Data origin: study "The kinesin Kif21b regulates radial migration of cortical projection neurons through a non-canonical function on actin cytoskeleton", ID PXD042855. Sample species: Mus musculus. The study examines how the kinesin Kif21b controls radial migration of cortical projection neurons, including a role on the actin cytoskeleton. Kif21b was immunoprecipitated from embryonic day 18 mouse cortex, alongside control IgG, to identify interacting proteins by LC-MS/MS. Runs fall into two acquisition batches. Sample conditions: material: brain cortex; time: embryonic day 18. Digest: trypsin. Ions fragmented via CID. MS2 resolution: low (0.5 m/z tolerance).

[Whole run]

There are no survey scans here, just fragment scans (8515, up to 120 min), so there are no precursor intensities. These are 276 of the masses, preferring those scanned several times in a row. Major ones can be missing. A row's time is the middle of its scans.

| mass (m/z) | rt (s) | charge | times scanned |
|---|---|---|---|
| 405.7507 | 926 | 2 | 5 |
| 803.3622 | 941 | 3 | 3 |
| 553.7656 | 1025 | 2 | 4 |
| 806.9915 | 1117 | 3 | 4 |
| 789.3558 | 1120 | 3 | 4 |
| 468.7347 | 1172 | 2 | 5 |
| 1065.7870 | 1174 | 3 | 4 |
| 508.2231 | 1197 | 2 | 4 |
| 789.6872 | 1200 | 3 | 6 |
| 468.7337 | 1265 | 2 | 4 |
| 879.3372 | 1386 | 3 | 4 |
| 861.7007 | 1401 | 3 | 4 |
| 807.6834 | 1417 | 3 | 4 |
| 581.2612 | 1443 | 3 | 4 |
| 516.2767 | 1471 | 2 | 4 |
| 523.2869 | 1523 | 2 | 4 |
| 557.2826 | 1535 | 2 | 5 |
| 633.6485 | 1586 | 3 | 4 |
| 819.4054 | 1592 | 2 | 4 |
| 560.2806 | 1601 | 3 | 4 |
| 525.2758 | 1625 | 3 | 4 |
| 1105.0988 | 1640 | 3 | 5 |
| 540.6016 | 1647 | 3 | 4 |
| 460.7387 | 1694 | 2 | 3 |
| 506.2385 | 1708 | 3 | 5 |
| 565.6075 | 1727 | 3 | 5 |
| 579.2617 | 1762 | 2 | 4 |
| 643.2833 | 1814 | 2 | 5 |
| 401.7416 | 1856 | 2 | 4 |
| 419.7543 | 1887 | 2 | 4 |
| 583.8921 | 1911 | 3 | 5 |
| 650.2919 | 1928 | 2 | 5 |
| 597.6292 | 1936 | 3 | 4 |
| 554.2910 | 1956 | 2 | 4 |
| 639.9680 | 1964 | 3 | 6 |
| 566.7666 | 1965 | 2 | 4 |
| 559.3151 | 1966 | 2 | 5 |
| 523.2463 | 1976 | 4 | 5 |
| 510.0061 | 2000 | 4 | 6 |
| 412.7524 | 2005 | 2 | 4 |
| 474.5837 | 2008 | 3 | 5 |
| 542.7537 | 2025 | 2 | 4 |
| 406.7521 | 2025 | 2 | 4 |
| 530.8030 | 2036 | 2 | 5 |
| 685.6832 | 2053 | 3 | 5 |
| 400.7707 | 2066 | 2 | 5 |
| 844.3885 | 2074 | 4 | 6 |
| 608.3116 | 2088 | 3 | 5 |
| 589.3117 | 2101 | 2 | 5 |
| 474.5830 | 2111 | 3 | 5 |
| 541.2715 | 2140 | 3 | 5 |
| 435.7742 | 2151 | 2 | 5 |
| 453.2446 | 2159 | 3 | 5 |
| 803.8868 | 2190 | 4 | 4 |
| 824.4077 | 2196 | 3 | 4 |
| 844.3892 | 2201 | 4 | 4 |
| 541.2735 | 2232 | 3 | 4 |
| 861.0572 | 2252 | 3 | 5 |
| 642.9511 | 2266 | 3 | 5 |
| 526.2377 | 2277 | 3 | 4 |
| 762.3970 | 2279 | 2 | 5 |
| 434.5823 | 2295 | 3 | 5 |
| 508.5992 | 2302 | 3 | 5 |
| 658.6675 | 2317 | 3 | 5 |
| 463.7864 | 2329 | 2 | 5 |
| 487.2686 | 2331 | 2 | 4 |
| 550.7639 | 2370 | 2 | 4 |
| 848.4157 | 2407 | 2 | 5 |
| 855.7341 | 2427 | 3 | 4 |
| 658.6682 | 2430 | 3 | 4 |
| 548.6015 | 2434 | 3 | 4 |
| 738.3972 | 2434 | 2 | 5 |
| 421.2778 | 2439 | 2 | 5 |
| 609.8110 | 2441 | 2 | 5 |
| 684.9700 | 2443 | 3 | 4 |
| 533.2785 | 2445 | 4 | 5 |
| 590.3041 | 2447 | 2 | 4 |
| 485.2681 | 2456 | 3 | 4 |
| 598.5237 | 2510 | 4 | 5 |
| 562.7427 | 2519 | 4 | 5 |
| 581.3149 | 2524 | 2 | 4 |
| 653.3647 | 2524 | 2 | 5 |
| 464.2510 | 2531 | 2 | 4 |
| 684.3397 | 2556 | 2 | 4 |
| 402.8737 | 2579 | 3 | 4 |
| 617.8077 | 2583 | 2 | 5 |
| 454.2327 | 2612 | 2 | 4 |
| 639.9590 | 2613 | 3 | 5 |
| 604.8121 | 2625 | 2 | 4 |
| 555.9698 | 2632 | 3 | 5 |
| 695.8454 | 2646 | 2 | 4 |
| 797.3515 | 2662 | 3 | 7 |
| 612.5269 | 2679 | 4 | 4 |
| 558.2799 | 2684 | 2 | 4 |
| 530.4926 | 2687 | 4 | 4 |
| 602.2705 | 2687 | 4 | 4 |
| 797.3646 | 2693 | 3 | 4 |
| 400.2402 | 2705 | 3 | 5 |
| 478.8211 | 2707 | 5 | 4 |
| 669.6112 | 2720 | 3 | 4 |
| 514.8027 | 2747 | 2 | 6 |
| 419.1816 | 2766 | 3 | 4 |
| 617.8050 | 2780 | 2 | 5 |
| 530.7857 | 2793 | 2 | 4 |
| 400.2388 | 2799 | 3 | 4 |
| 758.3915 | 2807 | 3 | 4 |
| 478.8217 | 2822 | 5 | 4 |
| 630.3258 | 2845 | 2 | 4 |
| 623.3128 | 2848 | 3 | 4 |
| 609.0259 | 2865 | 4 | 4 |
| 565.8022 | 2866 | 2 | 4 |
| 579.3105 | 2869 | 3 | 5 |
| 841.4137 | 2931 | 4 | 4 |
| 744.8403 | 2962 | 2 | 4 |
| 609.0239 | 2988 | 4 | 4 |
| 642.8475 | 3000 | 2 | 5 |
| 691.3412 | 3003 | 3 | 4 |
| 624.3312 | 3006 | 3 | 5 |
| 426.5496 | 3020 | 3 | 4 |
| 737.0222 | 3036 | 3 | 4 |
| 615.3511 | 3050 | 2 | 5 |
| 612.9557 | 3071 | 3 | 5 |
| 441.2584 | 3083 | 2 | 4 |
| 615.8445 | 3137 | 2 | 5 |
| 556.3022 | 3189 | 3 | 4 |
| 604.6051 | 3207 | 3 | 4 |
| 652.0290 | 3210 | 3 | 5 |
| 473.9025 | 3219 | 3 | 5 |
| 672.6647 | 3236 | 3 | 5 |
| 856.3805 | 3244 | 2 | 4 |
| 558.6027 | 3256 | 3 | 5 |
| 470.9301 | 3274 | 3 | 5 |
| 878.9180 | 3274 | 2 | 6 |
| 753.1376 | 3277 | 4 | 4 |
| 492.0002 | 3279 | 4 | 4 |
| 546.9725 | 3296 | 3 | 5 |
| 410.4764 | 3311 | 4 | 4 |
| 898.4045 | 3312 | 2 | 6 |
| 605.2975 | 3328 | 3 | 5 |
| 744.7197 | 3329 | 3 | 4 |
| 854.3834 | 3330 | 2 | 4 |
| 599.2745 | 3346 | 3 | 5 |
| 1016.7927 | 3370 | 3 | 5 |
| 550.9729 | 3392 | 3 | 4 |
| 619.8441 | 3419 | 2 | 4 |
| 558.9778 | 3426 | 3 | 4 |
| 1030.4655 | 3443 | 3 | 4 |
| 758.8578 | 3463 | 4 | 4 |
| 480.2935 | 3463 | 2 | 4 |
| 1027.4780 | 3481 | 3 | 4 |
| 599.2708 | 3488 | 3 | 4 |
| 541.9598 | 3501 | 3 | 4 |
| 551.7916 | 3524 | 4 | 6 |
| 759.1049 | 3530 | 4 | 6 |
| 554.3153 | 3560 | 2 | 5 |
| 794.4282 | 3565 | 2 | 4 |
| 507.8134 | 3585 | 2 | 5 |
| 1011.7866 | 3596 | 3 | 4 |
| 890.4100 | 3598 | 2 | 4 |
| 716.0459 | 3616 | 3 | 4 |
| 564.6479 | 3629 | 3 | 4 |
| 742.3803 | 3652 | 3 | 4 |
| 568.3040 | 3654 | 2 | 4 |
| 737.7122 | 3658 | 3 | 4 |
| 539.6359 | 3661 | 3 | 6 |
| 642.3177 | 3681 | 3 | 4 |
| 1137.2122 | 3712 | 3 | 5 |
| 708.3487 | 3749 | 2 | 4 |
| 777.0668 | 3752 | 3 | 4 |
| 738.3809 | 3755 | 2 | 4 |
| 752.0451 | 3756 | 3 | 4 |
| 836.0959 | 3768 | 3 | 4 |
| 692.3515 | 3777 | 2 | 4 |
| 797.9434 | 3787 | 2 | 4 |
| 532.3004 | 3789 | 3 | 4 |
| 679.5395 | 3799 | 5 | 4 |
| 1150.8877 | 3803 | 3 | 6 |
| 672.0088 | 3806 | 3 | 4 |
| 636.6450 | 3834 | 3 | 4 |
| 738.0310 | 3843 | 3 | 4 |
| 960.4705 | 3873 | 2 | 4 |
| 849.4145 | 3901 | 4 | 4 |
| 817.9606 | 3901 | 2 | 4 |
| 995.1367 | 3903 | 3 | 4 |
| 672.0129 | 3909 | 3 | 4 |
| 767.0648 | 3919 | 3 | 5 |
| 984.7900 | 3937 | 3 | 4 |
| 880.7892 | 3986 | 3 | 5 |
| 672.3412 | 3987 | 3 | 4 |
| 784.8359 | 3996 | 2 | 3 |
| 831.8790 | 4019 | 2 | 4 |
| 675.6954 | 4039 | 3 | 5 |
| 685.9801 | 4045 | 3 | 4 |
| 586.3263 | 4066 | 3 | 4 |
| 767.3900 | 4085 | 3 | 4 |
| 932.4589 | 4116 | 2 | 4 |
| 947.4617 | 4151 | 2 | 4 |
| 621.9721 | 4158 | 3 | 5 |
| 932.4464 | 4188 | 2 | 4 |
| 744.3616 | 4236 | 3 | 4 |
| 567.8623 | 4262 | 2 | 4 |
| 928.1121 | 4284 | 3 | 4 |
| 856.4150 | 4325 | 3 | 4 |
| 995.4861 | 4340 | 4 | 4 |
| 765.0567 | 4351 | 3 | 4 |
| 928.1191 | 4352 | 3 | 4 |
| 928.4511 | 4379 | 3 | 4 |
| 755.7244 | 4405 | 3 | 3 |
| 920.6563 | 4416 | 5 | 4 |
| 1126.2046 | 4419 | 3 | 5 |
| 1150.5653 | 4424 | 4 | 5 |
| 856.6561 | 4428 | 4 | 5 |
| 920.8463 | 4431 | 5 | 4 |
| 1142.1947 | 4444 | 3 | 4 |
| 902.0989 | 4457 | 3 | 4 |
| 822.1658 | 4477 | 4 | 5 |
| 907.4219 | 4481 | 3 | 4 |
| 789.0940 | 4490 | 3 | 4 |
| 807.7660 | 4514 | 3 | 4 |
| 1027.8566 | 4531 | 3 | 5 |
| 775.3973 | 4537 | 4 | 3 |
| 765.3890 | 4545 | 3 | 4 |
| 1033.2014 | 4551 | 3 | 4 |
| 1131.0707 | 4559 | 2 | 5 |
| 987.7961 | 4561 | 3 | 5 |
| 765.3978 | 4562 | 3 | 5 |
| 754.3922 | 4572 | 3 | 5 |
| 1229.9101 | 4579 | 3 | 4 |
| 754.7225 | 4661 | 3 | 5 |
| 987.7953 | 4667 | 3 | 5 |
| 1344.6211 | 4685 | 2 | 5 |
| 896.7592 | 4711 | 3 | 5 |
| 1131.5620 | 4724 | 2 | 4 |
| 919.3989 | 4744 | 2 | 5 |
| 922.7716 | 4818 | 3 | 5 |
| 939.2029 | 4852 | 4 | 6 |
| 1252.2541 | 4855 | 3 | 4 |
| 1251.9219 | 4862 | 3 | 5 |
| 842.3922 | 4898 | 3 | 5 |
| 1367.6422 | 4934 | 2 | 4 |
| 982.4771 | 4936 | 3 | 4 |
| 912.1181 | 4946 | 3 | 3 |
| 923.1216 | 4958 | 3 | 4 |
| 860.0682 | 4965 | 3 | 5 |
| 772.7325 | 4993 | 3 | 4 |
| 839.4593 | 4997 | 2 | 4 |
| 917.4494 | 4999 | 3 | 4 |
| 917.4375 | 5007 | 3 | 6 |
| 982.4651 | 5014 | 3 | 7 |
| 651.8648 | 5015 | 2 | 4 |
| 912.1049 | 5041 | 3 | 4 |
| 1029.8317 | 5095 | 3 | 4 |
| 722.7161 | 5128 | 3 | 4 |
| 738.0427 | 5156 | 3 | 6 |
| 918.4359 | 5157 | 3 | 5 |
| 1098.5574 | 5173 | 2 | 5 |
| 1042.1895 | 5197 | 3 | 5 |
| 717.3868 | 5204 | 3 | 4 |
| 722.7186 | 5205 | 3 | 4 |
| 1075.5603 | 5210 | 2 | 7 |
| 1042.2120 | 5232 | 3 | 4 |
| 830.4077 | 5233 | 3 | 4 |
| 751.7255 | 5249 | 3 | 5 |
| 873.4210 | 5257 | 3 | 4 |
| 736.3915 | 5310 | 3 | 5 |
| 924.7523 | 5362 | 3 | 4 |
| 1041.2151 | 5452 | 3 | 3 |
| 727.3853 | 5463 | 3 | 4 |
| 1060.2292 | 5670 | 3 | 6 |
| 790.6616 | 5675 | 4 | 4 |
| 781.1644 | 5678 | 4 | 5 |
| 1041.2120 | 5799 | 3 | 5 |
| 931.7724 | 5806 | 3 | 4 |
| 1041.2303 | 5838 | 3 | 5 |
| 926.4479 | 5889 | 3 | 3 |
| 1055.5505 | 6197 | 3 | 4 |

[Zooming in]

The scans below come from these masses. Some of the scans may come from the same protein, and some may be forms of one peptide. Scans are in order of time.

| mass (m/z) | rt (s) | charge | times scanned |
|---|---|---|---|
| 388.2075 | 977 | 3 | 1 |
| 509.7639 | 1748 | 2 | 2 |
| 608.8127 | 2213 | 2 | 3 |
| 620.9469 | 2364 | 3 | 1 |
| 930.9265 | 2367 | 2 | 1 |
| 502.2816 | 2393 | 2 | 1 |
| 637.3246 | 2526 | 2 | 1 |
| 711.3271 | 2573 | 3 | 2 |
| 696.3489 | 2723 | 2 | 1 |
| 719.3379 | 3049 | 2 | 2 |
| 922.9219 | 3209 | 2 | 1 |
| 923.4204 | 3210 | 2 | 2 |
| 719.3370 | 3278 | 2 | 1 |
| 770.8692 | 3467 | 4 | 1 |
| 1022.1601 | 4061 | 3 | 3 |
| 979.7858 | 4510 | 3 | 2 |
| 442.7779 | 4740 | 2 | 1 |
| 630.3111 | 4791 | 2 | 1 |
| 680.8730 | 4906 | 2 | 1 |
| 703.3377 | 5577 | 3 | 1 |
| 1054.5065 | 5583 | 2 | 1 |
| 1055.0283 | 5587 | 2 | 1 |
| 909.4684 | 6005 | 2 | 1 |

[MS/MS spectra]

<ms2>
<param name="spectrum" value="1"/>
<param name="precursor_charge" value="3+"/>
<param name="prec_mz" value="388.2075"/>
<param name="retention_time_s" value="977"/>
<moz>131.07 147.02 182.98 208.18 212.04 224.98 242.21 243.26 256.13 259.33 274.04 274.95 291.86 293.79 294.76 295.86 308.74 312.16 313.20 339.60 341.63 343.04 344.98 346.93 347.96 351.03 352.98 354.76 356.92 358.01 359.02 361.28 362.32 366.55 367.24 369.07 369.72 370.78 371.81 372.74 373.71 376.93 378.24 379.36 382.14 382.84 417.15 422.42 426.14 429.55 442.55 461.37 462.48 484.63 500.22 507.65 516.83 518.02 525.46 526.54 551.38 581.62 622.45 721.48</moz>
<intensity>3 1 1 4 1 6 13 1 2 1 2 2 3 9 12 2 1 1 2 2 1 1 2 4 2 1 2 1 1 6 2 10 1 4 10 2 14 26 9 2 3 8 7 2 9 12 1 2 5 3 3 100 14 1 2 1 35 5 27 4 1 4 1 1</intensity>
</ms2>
Fragment annotation: 422.42: y3, 361.28: y6++, 461.37: y8++, 525.46: y9++, 242.21: b2, 313.20: b3
Candidate: LQAEVAEM(+15.99)KK [confident]
From: Kinesin-like protein KIF21B (Kif21b, Q9QXL1)

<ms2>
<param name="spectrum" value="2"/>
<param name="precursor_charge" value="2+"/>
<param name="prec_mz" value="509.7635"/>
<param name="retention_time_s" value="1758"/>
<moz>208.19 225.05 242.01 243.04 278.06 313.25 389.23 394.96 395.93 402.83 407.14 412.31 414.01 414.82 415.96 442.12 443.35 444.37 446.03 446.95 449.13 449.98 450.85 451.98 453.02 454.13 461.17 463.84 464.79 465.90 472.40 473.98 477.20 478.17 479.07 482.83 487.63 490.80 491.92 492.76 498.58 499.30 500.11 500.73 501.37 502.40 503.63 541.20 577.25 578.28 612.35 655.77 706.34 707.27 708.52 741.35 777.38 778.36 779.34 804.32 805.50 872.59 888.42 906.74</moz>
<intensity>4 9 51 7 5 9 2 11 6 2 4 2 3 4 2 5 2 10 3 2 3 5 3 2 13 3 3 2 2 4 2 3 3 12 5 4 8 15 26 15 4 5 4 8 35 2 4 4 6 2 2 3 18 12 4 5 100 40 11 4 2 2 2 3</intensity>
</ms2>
Against scan 1, the neutral mass is about 144.09 Da lighter. Recurring here: scan 1's b2 and b3. Shifted by that mass, divided by the ion's charge: that scan's y3 to 278.06 (y2 here), y9++ to 453.02 (y8++ here).
Fragment annotation: 278.06: y2, 407.14: y3, 478.17: y4, 577.25: y5, 706.34: y6, 777.38: y7, 453.02: y8++, 242.01: b2, 313.25: b3, 442.12: b4, 541.20: b5, 612.35: b6, 741.35: b7, 461.17: y4-NH3, 888.42: y8-NH3, 444.37: y8-H2O++, 225.05: b2-NH3, 479.07: y4 iso1, 578.28: y5 iso1, 778.36: y7 iso1
Candidate: LQAEVAEMK [confident]
From: Kinesin-like protein KIF21B (Kif21b, Q9QXL1)

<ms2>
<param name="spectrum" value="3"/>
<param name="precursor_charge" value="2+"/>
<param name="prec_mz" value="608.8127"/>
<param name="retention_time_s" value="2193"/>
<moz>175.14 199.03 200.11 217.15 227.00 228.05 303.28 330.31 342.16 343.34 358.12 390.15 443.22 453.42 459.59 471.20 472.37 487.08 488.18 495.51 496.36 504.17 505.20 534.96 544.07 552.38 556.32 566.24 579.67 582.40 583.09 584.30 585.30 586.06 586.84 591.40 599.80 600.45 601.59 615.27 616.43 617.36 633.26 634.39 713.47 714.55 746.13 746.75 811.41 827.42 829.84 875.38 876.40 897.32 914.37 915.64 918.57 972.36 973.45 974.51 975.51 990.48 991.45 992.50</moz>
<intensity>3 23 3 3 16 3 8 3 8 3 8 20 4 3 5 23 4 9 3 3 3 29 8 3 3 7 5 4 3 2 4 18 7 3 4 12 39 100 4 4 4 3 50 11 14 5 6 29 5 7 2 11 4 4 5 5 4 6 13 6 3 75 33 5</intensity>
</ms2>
Fragment annotation: 175.14: y1, 303.28: y2, 390.15: y3, 504.17: y4, 633.26: y5, 875.38: y7, 990.48: y8, 227.00: b2, 342.16: b3, 471.20: b4, 584.30: b5, 713.47: b6, 827.42: b7, 914.37: b8, 615.27: y5-H2O, 972.36: y8-H2O, 973.45: y8-NH3, 566.24: b5-H2O, 897.32: b8-NH3, 199.03: a2, 443.22: a4, 556.32: a5, 599.80: prec-H2O++, 472.37: b4 iso1, 505.20: y4 iso1, 585.30: b5 iso1, 634.39: y5 iso1, 714.55: b6 iso1, 876.40: y7 iso1, 974.51: y8-NH3 iso1, 991.45: y8 iso1
Candidate: LIDELENSQR [confident]
From: Kinesin-like protein KIF21B (Kif21b, Q9QXL1)

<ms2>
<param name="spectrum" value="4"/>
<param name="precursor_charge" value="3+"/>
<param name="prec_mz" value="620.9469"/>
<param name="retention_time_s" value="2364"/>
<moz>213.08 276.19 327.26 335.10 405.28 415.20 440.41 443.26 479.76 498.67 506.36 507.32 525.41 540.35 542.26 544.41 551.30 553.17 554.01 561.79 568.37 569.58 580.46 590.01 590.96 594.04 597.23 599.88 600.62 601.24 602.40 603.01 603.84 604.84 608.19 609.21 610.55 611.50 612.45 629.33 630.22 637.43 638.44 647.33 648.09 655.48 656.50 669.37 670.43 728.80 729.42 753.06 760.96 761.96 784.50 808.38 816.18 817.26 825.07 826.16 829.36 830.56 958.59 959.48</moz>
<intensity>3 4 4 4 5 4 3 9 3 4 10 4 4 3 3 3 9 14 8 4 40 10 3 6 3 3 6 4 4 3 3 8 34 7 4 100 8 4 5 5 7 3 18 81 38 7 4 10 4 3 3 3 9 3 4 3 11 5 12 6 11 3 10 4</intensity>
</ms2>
Fragment annotation: 276.19: y2, 405.28: y3, 506.36: y4, 669.37: y5, 829.36: y6, 958.59: y7, 479.76: y7++, 553.17: y8++, 603.84: y9++, 647.33: y10++, 760.96: y12++, 825.07: y13++, 568.37: b5, 655.48: b6, 551.30: b5-NH3, 637.43: b6-H2O, 443.26: b8-H2O++, 638.44: b6-NH3 or y10-H2O++, 507.32: y4 iso1, 656.50: b6 iso1, 670.43: y5 iso1, 959.48: y7 iso1
Candidate: VLQNLSTM(+15.99)EC(+57.02)YTEEK [confident]
From: Kinesin-like protein KIF21B (Kif21b, Q9QXL1)

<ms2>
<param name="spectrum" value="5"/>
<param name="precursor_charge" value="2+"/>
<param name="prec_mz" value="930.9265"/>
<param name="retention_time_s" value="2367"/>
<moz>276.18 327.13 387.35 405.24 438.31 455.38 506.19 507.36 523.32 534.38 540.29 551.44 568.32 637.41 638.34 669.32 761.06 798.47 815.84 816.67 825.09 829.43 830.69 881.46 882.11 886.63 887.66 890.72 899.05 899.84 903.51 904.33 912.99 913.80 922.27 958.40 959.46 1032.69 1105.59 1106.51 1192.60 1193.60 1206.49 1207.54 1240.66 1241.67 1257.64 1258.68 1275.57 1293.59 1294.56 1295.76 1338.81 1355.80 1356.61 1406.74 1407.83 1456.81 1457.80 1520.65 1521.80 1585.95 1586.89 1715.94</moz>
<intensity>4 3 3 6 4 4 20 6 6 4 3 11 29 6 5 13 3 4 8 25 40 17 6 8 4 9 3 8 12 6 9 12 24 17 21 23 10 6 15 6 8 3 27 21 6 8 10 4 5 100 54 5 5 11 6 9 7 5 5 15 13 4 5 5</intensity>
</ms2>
Same neutral mass as scan 4, at another charge and at about the same time. Shared peaks include scan 4's y2, y3, y4, y5, y6, y7, y12++ and y13++.
Fragment annotation: 276.18: y2, 405.24: y3, 506.19: y4, 669.32: y5, 829.43: y6, 958.40: y7, 1105.59: y8, 1206.49: y9, 1293.59: y10, 1406.74: y11, 1520.65: y12, 761.06: y12++, 825.09: y13++, 881.46: y14++, 455.38: b4, 568.32: b5, 903.51: b8, 1032.69: b9, 1192.60: b10, 1355.80: b11, 1456.81: b12, 1585.95: b13, 387.35: y3-H2O, 1275.57: y10-H2O, 815.84: y13-H2O++, 438.31: b4-NH3, 551.44: b5-NH3, 637.41: b6-H2O, 886.63: b8-NH3, 540.29: a5, 922.27: prec-H2O++, 507.36: y4 iso1, 887.66: b8-NH3 iso1, 959.46: y7 iso1, 1106.51: y8 iso1, 1193.60: b10 iso1, 1207.54: y9 iso1, 1294.56: y10 iso1, 1356.61: b11 iso1, 1407.83: y11 iso1, 1457.80: b12 iso1, 1521.80: y12 iso1
Candidate: VLQNLSTM(+15.99)EC(+57.02)YTEEK [confident]
From: Kinesin-like protein KIF21B (Kif21b, Q9QXL1)

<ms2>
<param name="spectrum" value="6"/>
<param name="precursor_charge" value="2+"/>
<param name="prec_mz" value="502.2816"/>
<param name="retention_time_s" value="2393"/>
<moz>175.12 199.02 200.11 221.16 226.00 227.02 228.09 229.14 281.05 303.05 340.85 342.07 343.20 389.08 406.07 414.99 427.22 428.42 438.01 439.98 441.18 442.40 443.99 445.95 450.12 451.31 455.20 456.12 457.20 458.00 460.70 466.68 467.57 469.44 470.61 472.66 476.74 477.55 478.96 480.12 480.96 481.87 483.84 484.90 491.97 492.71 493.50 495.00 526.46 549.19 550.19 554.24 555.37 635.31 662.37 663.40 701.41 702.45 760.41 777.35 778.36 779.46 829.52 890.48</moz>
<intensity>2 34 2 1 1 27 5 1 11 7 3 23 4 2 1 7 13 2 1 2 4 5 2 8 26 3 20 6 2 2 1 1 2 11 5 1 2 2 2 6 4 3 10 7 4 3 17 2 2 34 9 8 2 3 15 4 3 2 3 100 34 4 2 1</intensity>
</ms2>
Fragment annotation: 303.05: y2, 450.12: y3, 549.19: y4, 662.37: y5, 777.35: y6, 389.08: y6++, 445.95: y7++, 227.02: b2, 342.07: b3, 455.20: b4, 554.24: b5, 701.41: b6, 199.02: a2, 427.22: a4, 493.50: prec-H2O++, 451.31: y3 iso1, 456.12: b4 iso1, 550.19: y4 iso1, 555.37: b5 iso1, 663.40: y5 iso1, 778.36: y6 iso1
Candidate: IIDIVM(+15.99)QR [confident]
From: Kinesin-like protein KIF21B (Kif21b, Q9QXL1)

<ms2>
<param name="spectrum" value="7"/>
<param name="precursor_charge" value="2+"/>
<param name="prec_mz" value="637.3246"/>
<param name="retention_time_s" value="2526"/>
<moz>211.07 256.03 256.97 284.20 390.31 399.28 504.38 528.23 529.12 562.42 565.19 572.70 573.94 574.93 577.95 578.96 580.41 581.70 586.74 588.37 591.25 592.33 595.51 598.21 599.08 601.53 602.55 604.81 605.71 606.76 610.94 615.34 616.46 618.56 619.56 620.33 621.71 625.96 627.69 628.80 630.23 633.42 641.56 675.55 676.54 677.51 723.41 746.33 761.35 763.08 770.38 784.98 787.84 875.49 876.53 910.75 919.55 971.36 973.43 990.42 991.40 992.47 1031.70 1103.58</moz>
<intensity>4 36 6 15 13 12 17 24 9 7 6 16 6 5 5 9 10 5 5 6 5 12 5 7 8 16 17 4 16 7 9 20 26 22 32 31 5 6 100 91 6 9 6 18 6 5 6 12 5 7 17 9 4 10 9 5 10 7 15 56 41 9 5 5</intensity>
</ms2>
Relative to scan 3, the neutral mass is about 57.02 Da heavier. Recurring here: that scan's y3, y4, y5, y7 and y8. Shifted by that mass: scan 3's b2 to 284.20, b3 to 399.28, b4 to 528.23, b6 to 770.38, b8 to 971.36.
Fragment annotation: 390.31: y3, 504.38: y4, 633.42: y5, 746.33: y6, 875.49: y7, 990.42: y8, 1103.58: y9, 284.20: b2, 399.28: b3, 528.23: b4, 770.38: b6, 971.36: b8, 615.34: y5-H2O, 973.43: y8-NH3, 256.03: a2, 529.12: b4 iso1, 991.40: y8 iso1
Candidate: (+57.02)-LIDELENSQR [likely]
From: Kinesin-like protein KIF21B (Kif21b, Q9QXL1), if the peptide is right

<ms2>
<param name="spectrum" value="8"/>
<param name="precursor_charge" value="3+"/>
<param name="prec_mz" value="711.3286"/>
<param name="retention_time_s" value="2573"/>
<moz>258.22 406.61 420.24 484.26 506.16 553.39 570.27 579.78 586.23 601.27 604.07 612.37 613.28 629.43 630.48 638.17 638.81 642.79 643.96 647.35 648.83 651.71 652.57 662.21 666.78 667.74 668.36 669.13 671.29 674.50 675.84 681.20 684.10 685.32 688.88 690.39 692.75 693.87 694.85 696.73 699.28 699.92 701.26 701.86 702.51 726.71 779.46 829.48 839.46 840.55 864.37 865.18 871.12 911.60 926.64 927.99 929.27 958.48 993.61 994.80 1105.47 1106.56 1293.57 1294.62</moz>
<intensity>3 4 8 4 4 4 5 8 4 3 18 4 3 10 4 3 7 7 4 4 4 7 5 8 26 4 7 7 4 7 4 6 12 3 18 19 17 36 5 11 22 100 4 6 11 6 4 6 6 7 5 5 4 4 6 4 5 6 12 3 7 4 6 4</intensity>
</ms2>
Against scan 5, this peptide measures about 271.13 Da heavier. Recurring here: that scan's y4, y6, y7, y8 and y10. Moved by the same mass: scan 5's b5 to 839.46 (b7 here).
Fragment annotation: 506.16: y4, 829.48: y6, 958.48: y7, 1105.47: y8, 553.39: y8++, 604.07: y9++, 1293.57: y10, 647.35: y10++, 484.26: b4, 612.37: b5, 839.46: b7, 926.64: b8, 864.37: b14++, 993.61: b16++, 258.22: y2-H2O, 1106.56: y8 iso1, 1294.62: y10 iso1
Candidate: DRVLQNLSTM(+15.99)EC(+57.02)YTEEK [confident]
From: Kinesin-like protein KIF21B (Kif21b, Q9QXL1)

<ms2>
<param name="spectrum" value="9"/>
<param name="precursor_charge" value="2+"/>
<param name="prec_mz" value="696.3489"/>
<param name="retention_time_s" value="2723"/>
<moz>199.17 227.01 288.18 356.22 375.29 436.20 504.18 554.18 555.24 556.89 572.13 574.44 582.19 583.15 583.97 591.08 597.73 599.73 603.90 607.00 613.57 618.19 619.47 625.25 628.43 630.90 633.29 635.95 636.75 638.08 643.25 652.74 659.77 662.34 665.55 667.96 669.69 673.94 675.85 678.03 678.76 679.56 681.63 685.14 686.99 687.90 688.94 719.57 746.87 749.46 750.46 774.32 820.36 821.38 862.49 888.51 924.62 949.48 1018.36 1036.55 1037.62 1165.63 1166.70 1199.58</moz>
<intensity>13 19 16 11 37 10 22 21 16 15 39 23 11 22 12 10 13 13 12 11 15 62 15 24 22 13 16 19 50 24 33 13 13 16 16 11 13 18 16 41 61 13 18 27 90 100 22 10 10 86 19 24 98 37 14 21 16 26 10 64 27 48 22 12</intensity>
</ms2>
Fragment annotation: 288.18: y2, 375.29: y3, 504.18: y4, 618.19: y5, 749.46: y6, 820.36: y7, 949.48: y8, 1036.55: y9, 1165.63: y10, 227.01: b2, 356.22: b3, 572.13: b5, 643.25: b6, 774.32: b7, 888.51: b8, 554.18: b5-H2O, 625.25: b6-H2O, 1199.58: b11-H2O, 199.17: a2, 686.99: prec-H2O++, 750.46: y6 iso1, 821.38: y7 iso1, 1037.62: y9 iso1, 1166.70: y10 iso1
Candidate: LLESEAMNESLR [confident]
From: Kinesin-like protein KIF21B (Kif21b, Q9QXL1)

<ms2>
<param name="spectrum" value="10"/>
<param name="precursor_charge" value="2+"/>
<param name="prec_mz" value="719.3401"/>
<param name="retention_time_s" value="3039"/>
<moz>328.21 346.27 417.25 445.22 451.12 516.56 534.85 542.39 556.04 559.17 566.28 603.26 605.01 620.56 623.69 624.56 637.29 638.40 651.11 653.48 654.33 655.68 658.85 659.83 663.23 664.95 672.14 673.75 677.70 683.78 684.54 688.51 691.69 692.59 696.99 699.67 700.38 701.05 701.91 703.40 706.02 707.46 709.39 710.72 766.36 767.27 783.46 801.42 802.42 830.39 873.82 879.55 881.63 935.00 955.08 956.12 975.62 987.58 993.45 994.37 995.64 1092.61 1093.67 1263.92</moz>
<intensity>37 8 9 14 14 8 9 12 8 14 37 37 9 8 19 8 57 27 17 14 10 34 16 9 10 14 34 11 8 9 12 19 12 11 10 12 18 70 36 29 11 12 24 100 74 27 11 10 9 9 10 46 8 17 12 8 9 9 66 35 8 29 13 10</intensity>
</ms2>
Fragment annotation: 451.12: y3, 566.28: y4, 637.29: y5, 766.36: y6, 879.55: y7, 993.45: y8, 1092.61: y9, 603.26: y10++, 346.27: b3, 445.22: b4, 801.42: b7, 987.58: b9, 328.21: b3-H2O, 542.39: b5-NH3, 783.46: b7-H2O, 417.25: a4, 710.72: prec-H2O++, 638.40: y5 iso1, 767.27: y6 iso1, 994.37: y8 iso1, 1093.67: y9 iso1
Candidate: MTIVNLEADM(+15.99)ER [confident]
From: Kinesin-like protein KIF21B (Kif21b, Q9QXL1)

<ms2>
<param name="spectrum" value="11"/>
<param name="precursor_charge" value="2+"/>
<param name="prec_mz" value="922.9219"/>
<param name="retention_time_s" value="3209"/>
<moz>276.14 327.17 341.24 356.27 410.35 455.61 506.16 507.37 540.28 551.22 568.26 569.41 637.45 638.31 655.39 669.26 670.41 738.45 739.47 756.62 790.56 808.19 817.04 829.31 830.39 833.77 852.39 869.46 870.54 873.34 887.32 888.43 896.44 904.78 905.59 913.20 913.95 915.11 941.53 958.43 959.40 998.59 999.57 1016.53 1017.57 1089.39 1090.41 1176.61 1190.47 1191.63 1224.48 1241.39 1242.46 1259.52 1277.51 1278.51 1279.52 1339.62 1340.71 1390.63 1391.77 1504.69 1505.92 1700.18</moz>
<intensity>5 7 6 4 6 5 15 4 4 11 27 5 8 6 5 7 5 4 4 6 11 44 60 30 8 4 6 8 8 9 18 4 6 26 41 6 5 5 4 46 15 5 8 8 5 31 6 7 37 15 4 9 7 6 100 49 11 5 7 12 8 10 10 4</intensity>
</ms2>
Relative to scan 4, the neutral mass is about 15.99 Da lighter. The peaks in common include scan 4's b5, b6, y2, y4, y5, y6 and y7. Shifted by that mass, divided by the ion's charge: scan 4's y13++ to 817.04.
Fragment annotation: 276.14: y2, 506.16: y4, 669.26: y5, 829.31: y6, 958.43: y7, 1089.39: y8, 1190.47: y9, 1277.51: y10, 1390.63: y11, 1504.69: y12, 817.04: y13++, 873.34: y14++, 341.24: b3, 568.26: b5, 655.39: b6, 756.62: b7, 887.32: b8, 1016.53: b9, 1176.61: b10, 1339.62: b11, 1259.52: y10-H2O, 551.22: b5-NH3, 637.45: b6-H2O, 738.45: b7-H2O, 739.47: b7-NH3, 869.46: b8-H2O, 870.54: b8-NH3, 998.59: b9-H2O, 999.57: b9-NH3, 540.28: a5, 913.95: prec-H2O++, 569.41: b5 iso1, 830.39: y6 iso1, 888.43: b8 iso1, 959.40: y7 iso1, 1017.57: b9 iso1, 1090.41: y8 iso1, 1191.63: y9 iso1, 1278.51: y10 iso1, 1391.77: y11 iso1
Candidate: VLQNLSTMEC(+57.02)YTEEK [confident]
From: Kinesin-like protein KIF21B (Kif21b, Q9QXL1)

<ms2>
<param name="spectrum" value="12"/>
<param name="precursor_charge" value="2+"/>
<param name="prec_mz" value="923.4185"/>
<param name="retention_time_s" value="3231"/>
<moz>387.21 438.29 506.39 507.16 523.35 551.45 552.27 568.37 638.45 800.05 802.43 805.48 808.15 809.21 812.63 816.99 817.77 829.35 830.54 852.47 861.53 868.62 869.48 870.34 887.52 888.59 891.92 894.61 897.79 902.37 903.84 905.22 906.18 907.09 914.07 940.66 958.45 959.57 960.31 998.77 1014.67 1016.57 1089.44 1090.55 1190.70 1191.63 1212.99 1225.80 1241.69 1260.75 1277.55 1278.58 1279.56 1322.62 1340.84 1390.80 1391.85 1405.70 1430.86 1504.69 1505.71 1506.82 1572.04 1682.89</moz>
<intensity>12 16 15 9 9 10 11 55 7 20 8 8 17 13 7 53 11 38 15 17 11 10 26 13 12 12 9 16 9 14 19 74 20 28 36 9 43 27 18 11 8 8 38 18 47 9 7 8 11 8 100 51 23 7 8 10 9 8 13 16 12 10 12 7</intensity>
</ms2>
Fragment annotation: 506.39: y4, 829.35: y6, 958.45: y7, 1089.44: y8, 1190.70: y9, 1277.55: y10, 1504.69: y12, 816.99: y13++, 568.37: b5, 887.52: b8, 1016.57: b9, 387.21: y3-H2O, 438.29: b4-NH3, 551.45: b5-NH3, 638.45: b6-NH3, 869.48: b8-H2O, 1322.62: b11-NH3, 914.07: prec-H2O++, 830.54: y6 iso1, 870.34: b8-H2O iso1, 959.57: y7 iso1, 1090.55: y8 iso1, 1191.63: y9 iso1, 1278.58: y10 iso1, 1505.71: y12 iso1
Candidate: VLQNLSTMEC(+57.02)YTEEK via the M+1 peak [probable]
From: Kinesin-like protein KIF21B (Kif21b, Q9QXL1)

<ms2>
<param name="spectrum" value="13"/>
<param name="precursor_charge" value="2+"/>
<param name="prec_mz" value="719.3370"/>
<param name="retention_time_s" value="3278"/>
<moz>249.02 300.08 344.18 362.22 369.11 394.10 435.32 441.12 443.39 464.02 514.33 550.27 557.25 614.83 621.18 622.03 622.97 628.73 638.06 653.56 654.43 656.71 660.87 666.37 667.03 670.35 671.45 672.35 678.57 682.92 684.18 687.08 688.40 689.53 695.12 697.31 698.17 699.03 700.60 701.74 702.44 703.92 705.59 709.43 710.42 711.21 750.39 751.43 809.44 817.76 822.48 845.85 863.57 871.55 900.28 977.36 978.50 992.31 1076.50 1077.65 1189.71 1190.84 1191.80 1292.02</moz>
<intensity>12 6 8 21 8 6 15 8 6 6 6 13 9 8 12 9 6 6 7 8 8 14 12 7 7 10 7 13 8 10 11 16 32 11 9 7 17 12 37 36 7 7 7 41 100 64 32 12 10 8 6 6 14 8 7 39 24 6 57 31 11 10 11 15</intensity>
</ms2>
Fragment annotation: 435.32: y3, 550.27: y4, 621.18: y5, 750.39: y6, 863.57: y7, 977.36: y8, 1076.50: y9, 1189.71: y10, 249.02: b2, 362.22: b3, 688.40: b6, 344.18: b3-H2O, 443.39: b4-H2O, 557.25: b5-H2O, 670.35: b6-H2O, 871.55: b8-NH3, 710.42: prec-H2O++, 689.53: b6 iso1, 751.43: y6 iso1, 978.50: y8 iso1, 1077.65: y9 iso1, 1190.84: y10 iso1
Candidate: M(+15.99)TIVNLEADMER [confident]
From: Kinesin-like protein KIF21B (Kif21b, Q9QXL1)

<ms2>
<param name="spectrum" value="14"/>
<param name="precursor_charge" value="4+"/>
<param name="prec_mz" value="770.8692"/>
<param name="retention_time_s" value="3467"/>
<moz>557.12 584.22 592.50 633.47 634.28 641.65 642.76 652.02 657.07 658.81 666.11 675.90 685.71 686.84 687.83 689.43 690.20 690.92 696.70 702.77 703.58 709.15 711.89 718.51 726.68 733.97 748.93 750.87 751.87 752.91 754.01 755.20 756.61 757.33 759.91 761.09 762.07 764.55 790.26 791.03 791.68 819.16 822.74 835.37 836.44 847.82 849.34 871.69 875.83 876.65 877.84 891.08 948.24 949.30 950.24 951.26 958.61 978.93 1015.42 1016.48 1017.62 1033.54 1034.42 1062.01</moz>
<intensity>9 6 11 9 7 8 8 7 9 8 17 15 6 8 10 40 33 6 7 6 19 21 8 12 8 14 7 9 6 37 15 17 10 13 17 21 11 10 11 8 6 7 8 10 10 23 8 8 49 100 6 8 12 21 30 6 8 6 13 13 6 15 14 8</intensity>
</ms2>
Fragment annotation: 875.83: y17++, 1033.54: y20++, 689.43: y20+++, 1062.01: y21++, 790.26: b8, 958.61: b10, 1015.42: b11
Candidate: NPYSLGASPAGPAFGGSPATSM(+15.99)EDASEVIRK [probable]
From: Kinesin-like protein KIF21B (Kif21b, Q9QXL1)

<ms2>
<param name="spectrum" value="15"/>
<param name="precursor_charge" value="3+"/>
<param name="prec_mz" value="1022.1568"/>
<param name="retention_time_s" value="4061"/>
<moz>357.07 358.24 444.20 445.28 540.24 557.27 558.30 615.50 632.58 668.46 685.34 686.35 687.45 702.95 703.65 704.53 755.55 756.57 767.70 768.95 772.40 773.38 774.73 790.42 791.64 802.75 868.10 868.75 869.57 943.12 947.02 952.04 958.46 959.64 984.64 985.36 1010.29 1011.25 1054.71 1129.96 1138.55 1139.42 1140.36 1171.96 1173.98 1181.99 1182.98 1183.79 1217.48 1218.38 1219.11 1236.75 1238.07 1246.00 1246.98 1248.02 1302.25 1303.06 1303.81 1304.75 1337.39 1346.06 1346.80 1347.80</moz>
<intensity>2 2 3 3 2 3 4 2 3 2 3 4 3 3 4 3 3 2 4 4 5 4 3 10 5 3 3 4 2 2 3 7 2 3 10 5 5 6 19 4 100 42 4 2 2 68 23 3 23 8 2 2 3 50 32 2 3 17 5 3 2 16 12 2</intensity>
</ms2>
Compared with scan 14, this peptide measures about 16.00 Da lighter. The peaks in common include that scan's b8 and b10. Shifted by that mass, divided by the ion's charge: that scan's y17++ to 868.10.
Fragment annotation: 868.10: y17++, 1138.55: y23++, 1181.99: y24++, 1217.48: y25++, 1246.00: y26++, 1302.25: y27++, 1346.06: y28++, 984.64: y30+++, 790.42: b8, 958.46: b10, 557.27: b5-H2O, 558.30: b5-NH3, 686.35: b7-NH3, 772.40: b8-H2O
Candidate: NPYSLGASPAGPAFGGSPATSMEDASEVIRK [probable]
From: Kinesin-like protein KIF21B (Kif21b, Q9QXL1)

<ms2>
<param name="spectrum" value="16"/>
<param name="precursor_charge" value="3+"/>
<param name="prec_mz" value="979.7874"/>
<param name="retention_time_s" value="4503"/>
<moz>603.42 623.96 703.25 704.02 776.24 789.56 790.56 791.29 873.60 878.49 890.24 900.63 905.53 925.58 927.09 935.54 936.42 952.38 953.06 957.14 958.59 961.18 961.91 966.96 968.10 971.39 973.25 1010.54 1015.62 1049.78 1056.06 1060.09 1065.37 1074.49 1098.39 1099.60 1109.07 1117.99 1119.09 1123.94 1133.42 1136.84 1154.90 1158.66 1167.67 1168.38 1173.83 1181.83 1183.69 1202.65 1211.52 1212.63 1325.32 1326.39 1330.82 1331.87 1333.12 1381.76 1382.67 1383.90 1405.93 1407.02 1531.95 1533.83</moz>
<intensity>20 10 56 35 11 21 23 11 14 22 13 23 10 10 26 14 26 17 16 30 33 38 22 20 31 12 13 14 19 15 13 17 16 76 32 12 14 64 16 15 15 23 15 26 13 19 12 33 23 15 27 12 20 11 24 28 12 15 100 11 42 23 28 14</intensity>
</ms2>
Fragment annotation: 603.42: y5, 789.56: y7, 1049.78: y9, 1136.84: y10, 1405.93: y13, 961.91: y19++, 1074.49: y22++, 1117.99: y23++, 1181.83: y25++, 1331.87: b14, 1168.38: b25++, 900.63: y8-H2O, 1407.02: y13 iso1
Candidate: N(+0.98)PYSLGASPAGPAFGGSPATSMEDASEVIR [unlikely]; alternatively NPYSLGASPAGPAFGGSPATSMEDASEVIR via the M+1 peak [unlikely]
The 1 Da shift has two readings: isotope or deamidation.
From: Kinesin-like protein KIF21B (Kif21b, Q9QXL1), if the peptide is right

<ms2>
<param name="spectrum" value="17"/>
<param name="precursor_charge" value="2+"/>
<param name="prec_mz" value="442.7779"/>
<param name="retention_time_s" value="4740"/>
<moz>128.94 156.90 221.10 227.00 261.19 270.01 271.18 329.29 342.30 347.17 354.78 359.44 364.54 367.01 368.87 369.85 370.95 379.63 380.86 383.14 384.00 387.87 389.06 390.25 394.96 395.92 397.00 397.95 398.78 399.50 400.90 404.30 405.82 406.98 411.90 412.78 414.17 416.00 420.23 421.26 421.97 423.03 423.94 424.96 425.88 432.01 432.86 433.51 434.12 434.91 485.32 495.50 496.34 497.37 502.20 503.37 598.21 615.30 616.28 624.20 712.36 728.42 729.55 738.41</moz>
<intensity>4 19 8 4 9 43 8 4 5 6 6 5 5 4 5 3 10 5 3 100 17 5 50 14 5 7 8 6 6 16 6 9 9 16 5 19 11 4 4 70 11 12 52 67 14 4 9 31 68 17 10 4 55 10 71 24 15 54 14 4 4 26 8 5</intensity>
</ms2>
Fragment annotation: 261.19: y2, 389.06: y3, 502.20: y4, 615.30: y5, 728.42: y6, 156.90: b1, 270.01: b2, 383.14: b3, 496.34: b4, 624.20: b5, 738.41: b6, 598.21: y5-NH3, 433.51: prec-H2O++, 384.00: b3 iso1, 390.25: y3 iso1, 497.37: b4 iso1, 503.37: y4 iso1, 616.28: y5 iso1, 729.55: y6 iso1
Candidate: (+43.01)-LILLQNK [probable]
From: Kinesin-like protein KIF21B (Kif21b, Q9QXL1) (or a close relative)

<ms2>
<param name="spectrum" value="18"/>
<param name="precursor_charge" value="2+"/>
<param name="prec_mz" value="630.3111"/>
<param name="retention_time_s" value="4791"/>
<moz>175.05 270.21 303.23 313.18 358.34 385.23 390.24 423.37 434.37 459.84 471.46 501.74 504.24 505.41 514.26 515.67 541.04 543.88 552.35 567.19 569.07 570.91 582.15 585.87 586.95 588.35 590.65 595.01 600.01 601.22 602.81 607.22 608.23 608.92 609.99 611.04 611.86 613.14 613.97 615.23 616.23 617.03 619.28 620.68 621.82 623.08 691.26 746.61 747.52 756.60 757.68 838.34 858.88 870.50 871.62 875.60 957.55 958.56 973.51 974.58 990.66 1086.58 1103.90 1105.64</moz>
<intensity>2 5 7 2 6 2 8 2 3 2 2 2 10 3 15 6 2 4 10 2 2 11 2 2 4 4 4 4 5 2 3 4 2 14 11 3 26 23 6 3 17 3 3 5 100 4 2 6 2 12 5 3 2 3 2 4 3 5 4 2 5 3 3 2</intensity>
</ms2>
Relative to scan 3, this peptide measures about 43.00 Da heavier. Shared peaks include scan 3's y2, y3, y4 and y7. Shifted by that mass: scan 3's b2 to 270.21, b3 to 385.23, b4 to 514.26, b6 to 756.60, b7 to 870.50.
Fragment annotation: 303.23: y2, 390.24: y3, 504.24: y4, 875.60: y7, 552.35: y9++, 270.21: b2, 385.23: b3, 514.26: b4, 756.60: b6, 870.50: b7, 957.55: b8, 615.23: y5-H2O, 616.23: y5-NH3, 973.51: y8-NH3, 1086.58: y9-NH3, 505.41: y4 iso1, 757.68: b6 iso1, 871.62: b7 iso1, 974.58: y8-NH3 iso1
Candidate: (+43.01)-LIDELENSQR [probable]
From: Kinesin-like protein KIF21B (Kif21b, Q9QXL1)

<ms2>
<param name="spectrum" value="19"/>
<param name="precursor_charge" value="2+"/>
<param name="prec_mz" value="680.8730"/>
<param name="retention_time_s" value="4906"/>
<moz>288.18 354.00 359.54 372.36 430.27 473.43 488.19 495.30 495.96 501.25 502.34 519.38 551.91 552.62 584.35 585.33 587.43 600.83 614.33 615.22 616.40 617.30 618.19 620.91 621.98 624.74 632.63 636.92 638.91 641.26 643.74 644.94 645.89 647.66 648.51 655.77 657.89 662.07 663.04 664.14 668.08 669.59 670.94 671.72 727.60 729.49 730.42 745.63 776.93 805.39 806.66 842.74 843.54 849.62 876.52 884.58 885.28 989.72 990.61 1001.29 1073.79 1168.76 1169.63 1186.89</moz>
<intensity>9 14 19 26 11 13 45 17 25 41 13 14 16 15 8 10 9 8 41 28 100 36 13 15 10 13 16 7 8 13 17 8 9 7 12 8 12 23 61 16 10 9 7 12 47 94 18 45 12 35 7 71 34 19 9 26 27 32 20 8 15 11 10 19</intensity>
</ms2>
Fragment annotation: 288.18: y2, 359.54: y3, 488.19: y4, 616.40: y5, 729.49: y6, 842.74: y7, 989.72: y8, 372.36: b3, 519.38: b4, 632.63: b5, 745.63: b6, 1073.79: b9, 1186.89: b10, 501.25: b4-H2O, 727.60: b6-H2O, 1168.76: b10-H2O, 502.34: b4-H2O iso1, 617.30: y5 iso1, 730.42: y6 iso1, 843.54: y7 iso1, 990.61: y8 iso1
Candidate: EELFLLQEALR [confident]
From: Kinesin-like protein KIF21B (Kif21b, Q9QXL1)

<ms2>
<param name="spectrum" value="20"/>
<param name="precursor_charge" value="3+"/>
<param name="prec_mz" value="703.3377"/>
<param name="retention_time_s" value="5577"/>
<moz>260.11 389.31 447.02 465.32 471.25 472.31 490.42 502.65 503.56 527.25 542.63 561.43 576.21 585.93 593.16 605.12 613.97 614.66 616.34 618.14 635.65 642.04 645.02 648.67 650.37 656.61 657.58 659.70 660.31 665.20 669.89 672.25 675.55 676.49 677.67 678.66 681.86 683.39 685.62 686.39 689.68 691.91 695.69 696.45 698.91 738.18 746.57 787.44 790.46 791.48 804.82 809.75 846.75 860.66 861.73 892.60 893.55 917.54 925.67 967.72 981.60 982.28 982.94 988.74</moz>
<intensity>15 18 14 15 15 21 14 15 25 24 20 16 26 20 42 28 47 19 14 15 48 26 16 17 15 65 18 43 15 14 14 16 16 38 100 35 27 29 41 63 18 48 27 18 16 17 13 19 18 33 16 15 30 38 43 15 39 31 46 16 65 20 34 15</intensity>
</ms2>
Fragment annotation: 260.11: y2, 389.31: y3, 791.48: y6, 892.60: y7, 490.42: b4, 618.14: b5, 917.54: b8, 659.70: b12++, 860.66: b15++, 981.60: b17++, 472.31: b4-H2O, 672.25: b6-NH3
Candidate: EVNFQADLADLTC(+57.02)EIEIK [confident]
From: Kinesin-like protein KIF21B (Kif21b, Q9QXL1)

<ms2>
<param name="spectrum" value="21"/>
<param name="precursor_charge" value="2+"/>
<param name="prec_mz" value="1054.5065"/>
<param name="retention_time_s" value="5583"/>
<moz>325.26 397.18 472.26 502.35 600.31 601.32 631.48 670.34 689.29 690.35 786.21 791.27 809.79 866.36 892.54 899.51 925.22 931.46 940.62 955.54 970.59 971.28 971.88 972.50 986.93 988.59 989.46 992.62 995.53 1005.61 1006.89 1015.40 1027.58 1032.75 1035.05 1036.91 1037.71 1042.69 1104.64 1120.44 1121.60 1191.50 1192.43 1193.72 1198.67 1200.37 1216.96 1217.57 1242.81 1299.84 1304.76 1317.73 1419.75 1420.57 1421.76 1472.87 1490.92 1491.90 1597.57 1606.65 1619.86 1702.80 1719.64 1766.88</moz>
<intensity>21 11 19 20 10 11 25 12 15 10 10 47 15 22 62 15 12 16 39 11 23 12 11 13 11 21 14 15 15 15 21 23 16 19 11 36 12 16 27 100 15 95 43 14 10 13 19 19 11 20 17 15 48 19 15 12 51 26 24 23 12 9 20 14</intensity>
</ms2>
Fragment annotation: 502.35: y4, 631.48: y5, 791.27: y6, 892.54: y7, 1005.61: y8, 1120.44: y9, 1191.50: y10, 1304.76: y11, 1419.75: y12, 1490.92: y13, 940.62: y16++, 689.29: b6, 988.59: b9, 1317.73: b12, 1606.65: b14, 1719.64: b15, 325.26: b3-H2O, 472.26: b4-H2O, 600.31: b5-H2O, 601.32: b5-NH3, 786.21: b7-H2O, 899.51: b8-H2O, 970.59: b9-H2O, 1198.67: b11-H2O, 1702.80: b15-NH3, 989.46: b9 iso1, 1121.60: y9 iso1, 1192.43: y10 iso1, 1420.57: y12 iso1, 1491.90: y13 iso1
Candidate: EVNFQADLADLTC(+57.02)EIEIK [confident]
From: Kinesin-like protein KIF21B (Kif21b, Q9QXL1)

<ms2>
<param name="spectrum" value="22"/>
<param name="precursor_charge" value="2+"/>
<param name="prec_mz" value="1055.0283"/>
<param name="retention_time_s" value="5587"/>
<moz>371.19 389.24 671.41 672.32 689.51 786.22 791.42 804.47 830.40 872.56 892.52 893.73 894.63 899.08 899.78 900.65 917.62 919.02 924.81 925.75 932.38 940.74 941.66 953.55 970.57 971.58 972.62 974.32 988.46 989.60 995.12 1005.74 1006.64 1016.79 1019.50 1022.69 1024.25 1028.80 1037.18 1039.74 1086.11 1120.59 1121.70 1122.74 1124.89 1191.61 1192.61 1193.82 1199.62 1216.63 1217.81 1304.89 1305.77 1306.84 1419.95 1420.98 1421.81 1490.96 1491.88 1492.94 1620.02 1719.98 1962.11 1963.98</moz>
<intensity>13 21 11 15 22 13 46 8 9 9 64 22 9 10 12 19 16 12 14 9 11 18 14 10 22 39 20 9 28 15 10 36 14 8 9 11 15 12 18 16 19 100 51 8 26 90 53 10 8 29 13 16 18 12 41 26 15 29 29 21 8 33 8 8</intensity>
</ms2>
Fragment annotation: 389.24: y3, 791.42: y6, 892.52: y7, 1005.74: y8, 1120.59: y9, 1191.61: y10, 1304.89: y11, 1419.95: y12, 1490.96: y13, 940.74: y16++, 689.51: b6, 804.47: b7, 917.62: b8, 988.46: b9, 1216.63: b11, 1719.98: b15, 1962.11: b17, 371.19: y3-H2O, 671.41: b6-H2O, 672.32: b6-NH3, 786.22: b7-H2O, 900.65: b8-NH3, 970.57: b9-H2O, 971.58: b9-NH3, 1199.62: b11-NH3, 972.62: b9-NH3 iso1, 989.60: b9 iso1, 1006.64: y8 iso1, 1121.70: y9 iso1, 1192.61: y10 iso1, 1217.81: b11 iso1, 1420.98: y12 iso1, 1491.88: y13 iso1
Candidate: EVNFQADLADLTC(+57.02)EIEIK via the M+1 peak [confident]
From: Kinesin-like protein KIF21B (Kif21b, Q9QXL1)

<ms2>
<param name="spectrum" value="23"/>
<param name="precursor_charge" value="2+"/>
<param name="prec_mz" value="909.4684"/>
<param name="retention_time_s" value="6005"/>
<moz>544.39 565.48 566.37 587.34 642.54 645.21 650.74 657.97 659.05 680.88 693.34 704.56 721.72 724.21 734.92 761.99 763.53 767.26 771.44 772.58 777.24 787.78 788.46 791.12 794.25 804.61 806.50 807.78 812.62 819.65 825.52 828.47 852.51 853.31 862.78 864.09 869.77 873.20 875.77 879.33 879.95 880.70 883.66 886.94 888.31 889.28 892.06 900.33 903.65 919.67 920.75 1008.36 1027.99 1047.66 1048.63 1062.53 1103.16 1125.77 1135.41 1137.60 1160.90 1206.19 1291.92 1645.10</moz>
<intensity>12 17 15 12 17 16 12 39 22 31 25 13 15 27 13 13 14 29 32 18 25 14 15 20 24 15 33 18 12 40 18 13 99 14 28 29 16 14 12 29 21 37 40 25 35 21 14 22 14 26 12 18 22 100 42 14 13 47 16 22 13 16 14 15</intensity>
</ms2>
Fragment annotation: 565.48: y4, 693.34: y5, 806.50: y6, 919.67: y7, 1047.66: y9, 1160.90: y10, 680.88: y12++, 852.51: y16++, 587.34: b6, 771.44: b8, 828.47: b9, 1125.77: b12, 788.46: y6-H2O, 900.33: prec-H2O++, 772.58: b8 iso1, 920.75: y7 iso1, 1048.63: y9 iso1
Candidate: (+43.01)-AGDGNEAIGALIQNYIR [probable]
From: Kinesin-like protein KIF21B (Kif21b, Q9QXL1)

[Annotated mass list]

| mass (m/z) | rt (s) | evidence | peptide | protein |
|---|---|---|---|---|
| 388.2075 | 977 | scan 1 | LQAEVAEM(+15.99)KK | Kif21b |
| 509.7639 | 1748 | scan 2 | LQAEVAEMK | Kif21b |
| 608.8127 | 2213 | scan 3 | LIDELENSQR | Kif21b |
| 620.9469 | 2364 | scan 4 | VLQNLSTM(+15.99)EC(+57.02)YTEEK | Kif21b |
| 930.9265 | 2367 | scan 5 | VLQNLSTM(+15.99)EC(+57.02)YTEEK | Kif21b |
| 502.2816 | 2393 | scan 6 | IIDIVM(+15.99)QR | Kif21b |
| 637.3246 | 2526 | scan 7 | (+57.02)-LIDELENSQR (uncertain) | Kif21b, if the peptide is right |
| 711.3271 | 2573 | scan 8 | DRVLQNLSTM(+15.99)EC(+57.02)YTEEK | Kif21b |
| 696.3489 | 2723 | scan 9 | LLESEAMNESLR | Kif21b |
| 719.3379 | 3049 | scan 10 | MTIVNLEADM(+15.99)ER | Kif21b |
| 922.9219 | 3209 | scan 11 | VLQNLSTMEC(+57.02)YTEEK | Kif21b |
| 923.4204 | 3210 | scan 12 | VLQNLSTMEC(+57.02)YTEEK via the M+1 peak | Kif21b |
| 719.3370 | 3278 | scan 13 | M(+15.99)TIVNLEADMER | Kif21b |
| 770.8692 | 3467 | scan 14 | NPYSLGASPAGPAFGGSPATSM(+15.99)EDASEVIRK | Kif21b |
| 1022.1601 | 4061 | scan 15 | NPYSLGASPAGPAFGGSPATSMEDASEVIRK | Kif21b |
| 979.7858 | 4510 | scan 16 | N(+0.98)PYSLGASPAGPAFGGSPATSMEDASEVIR (only a guess) | Kif21b, if the peptide is right |
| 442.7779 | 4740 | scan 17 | (+43.01)-LILLQNK | Kif21b (or a close relative) |
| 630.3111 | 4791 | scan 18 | (+43.01)-LIDELENSQR | Kif21b |
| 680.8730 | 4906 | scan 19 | EELFLLQEALR | Kif21b |
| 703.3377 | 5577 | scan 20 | EVNFQADLADLTC(+57.02)EIEIK | Kif21b |
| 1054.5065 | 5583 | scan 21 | EVNFQADLADLTC(+57.02)EIEIK | Kif21b |
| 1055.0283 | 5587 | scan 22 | EVNFQADLADLTC(+57.02)EIEIK via the M+1 peak | Kif21b |
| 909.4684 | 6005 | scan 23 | (+43.01)-AGDGNEAIGALIQNYIR | Kif21b |

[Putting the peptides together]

- Scans 1, 2, 3, 4, 5, 6, 8, 9, 10, 11, 12, 13, 14, 15, 17, 18, 19, 20, 21, 22 and 23: 13 peptides of Kinesin-like protein KIF21B (Kif21b, Q9QXL1). These scans cover residues 468-484, 493-504, 514-544, 630-647, 650-659, 672-678, 687-703, 749-758, 924-943 and 949-959 of its 1668 residues. 1 of the peptides could also come from a close relative. Scans 7 and 16 may belong here too.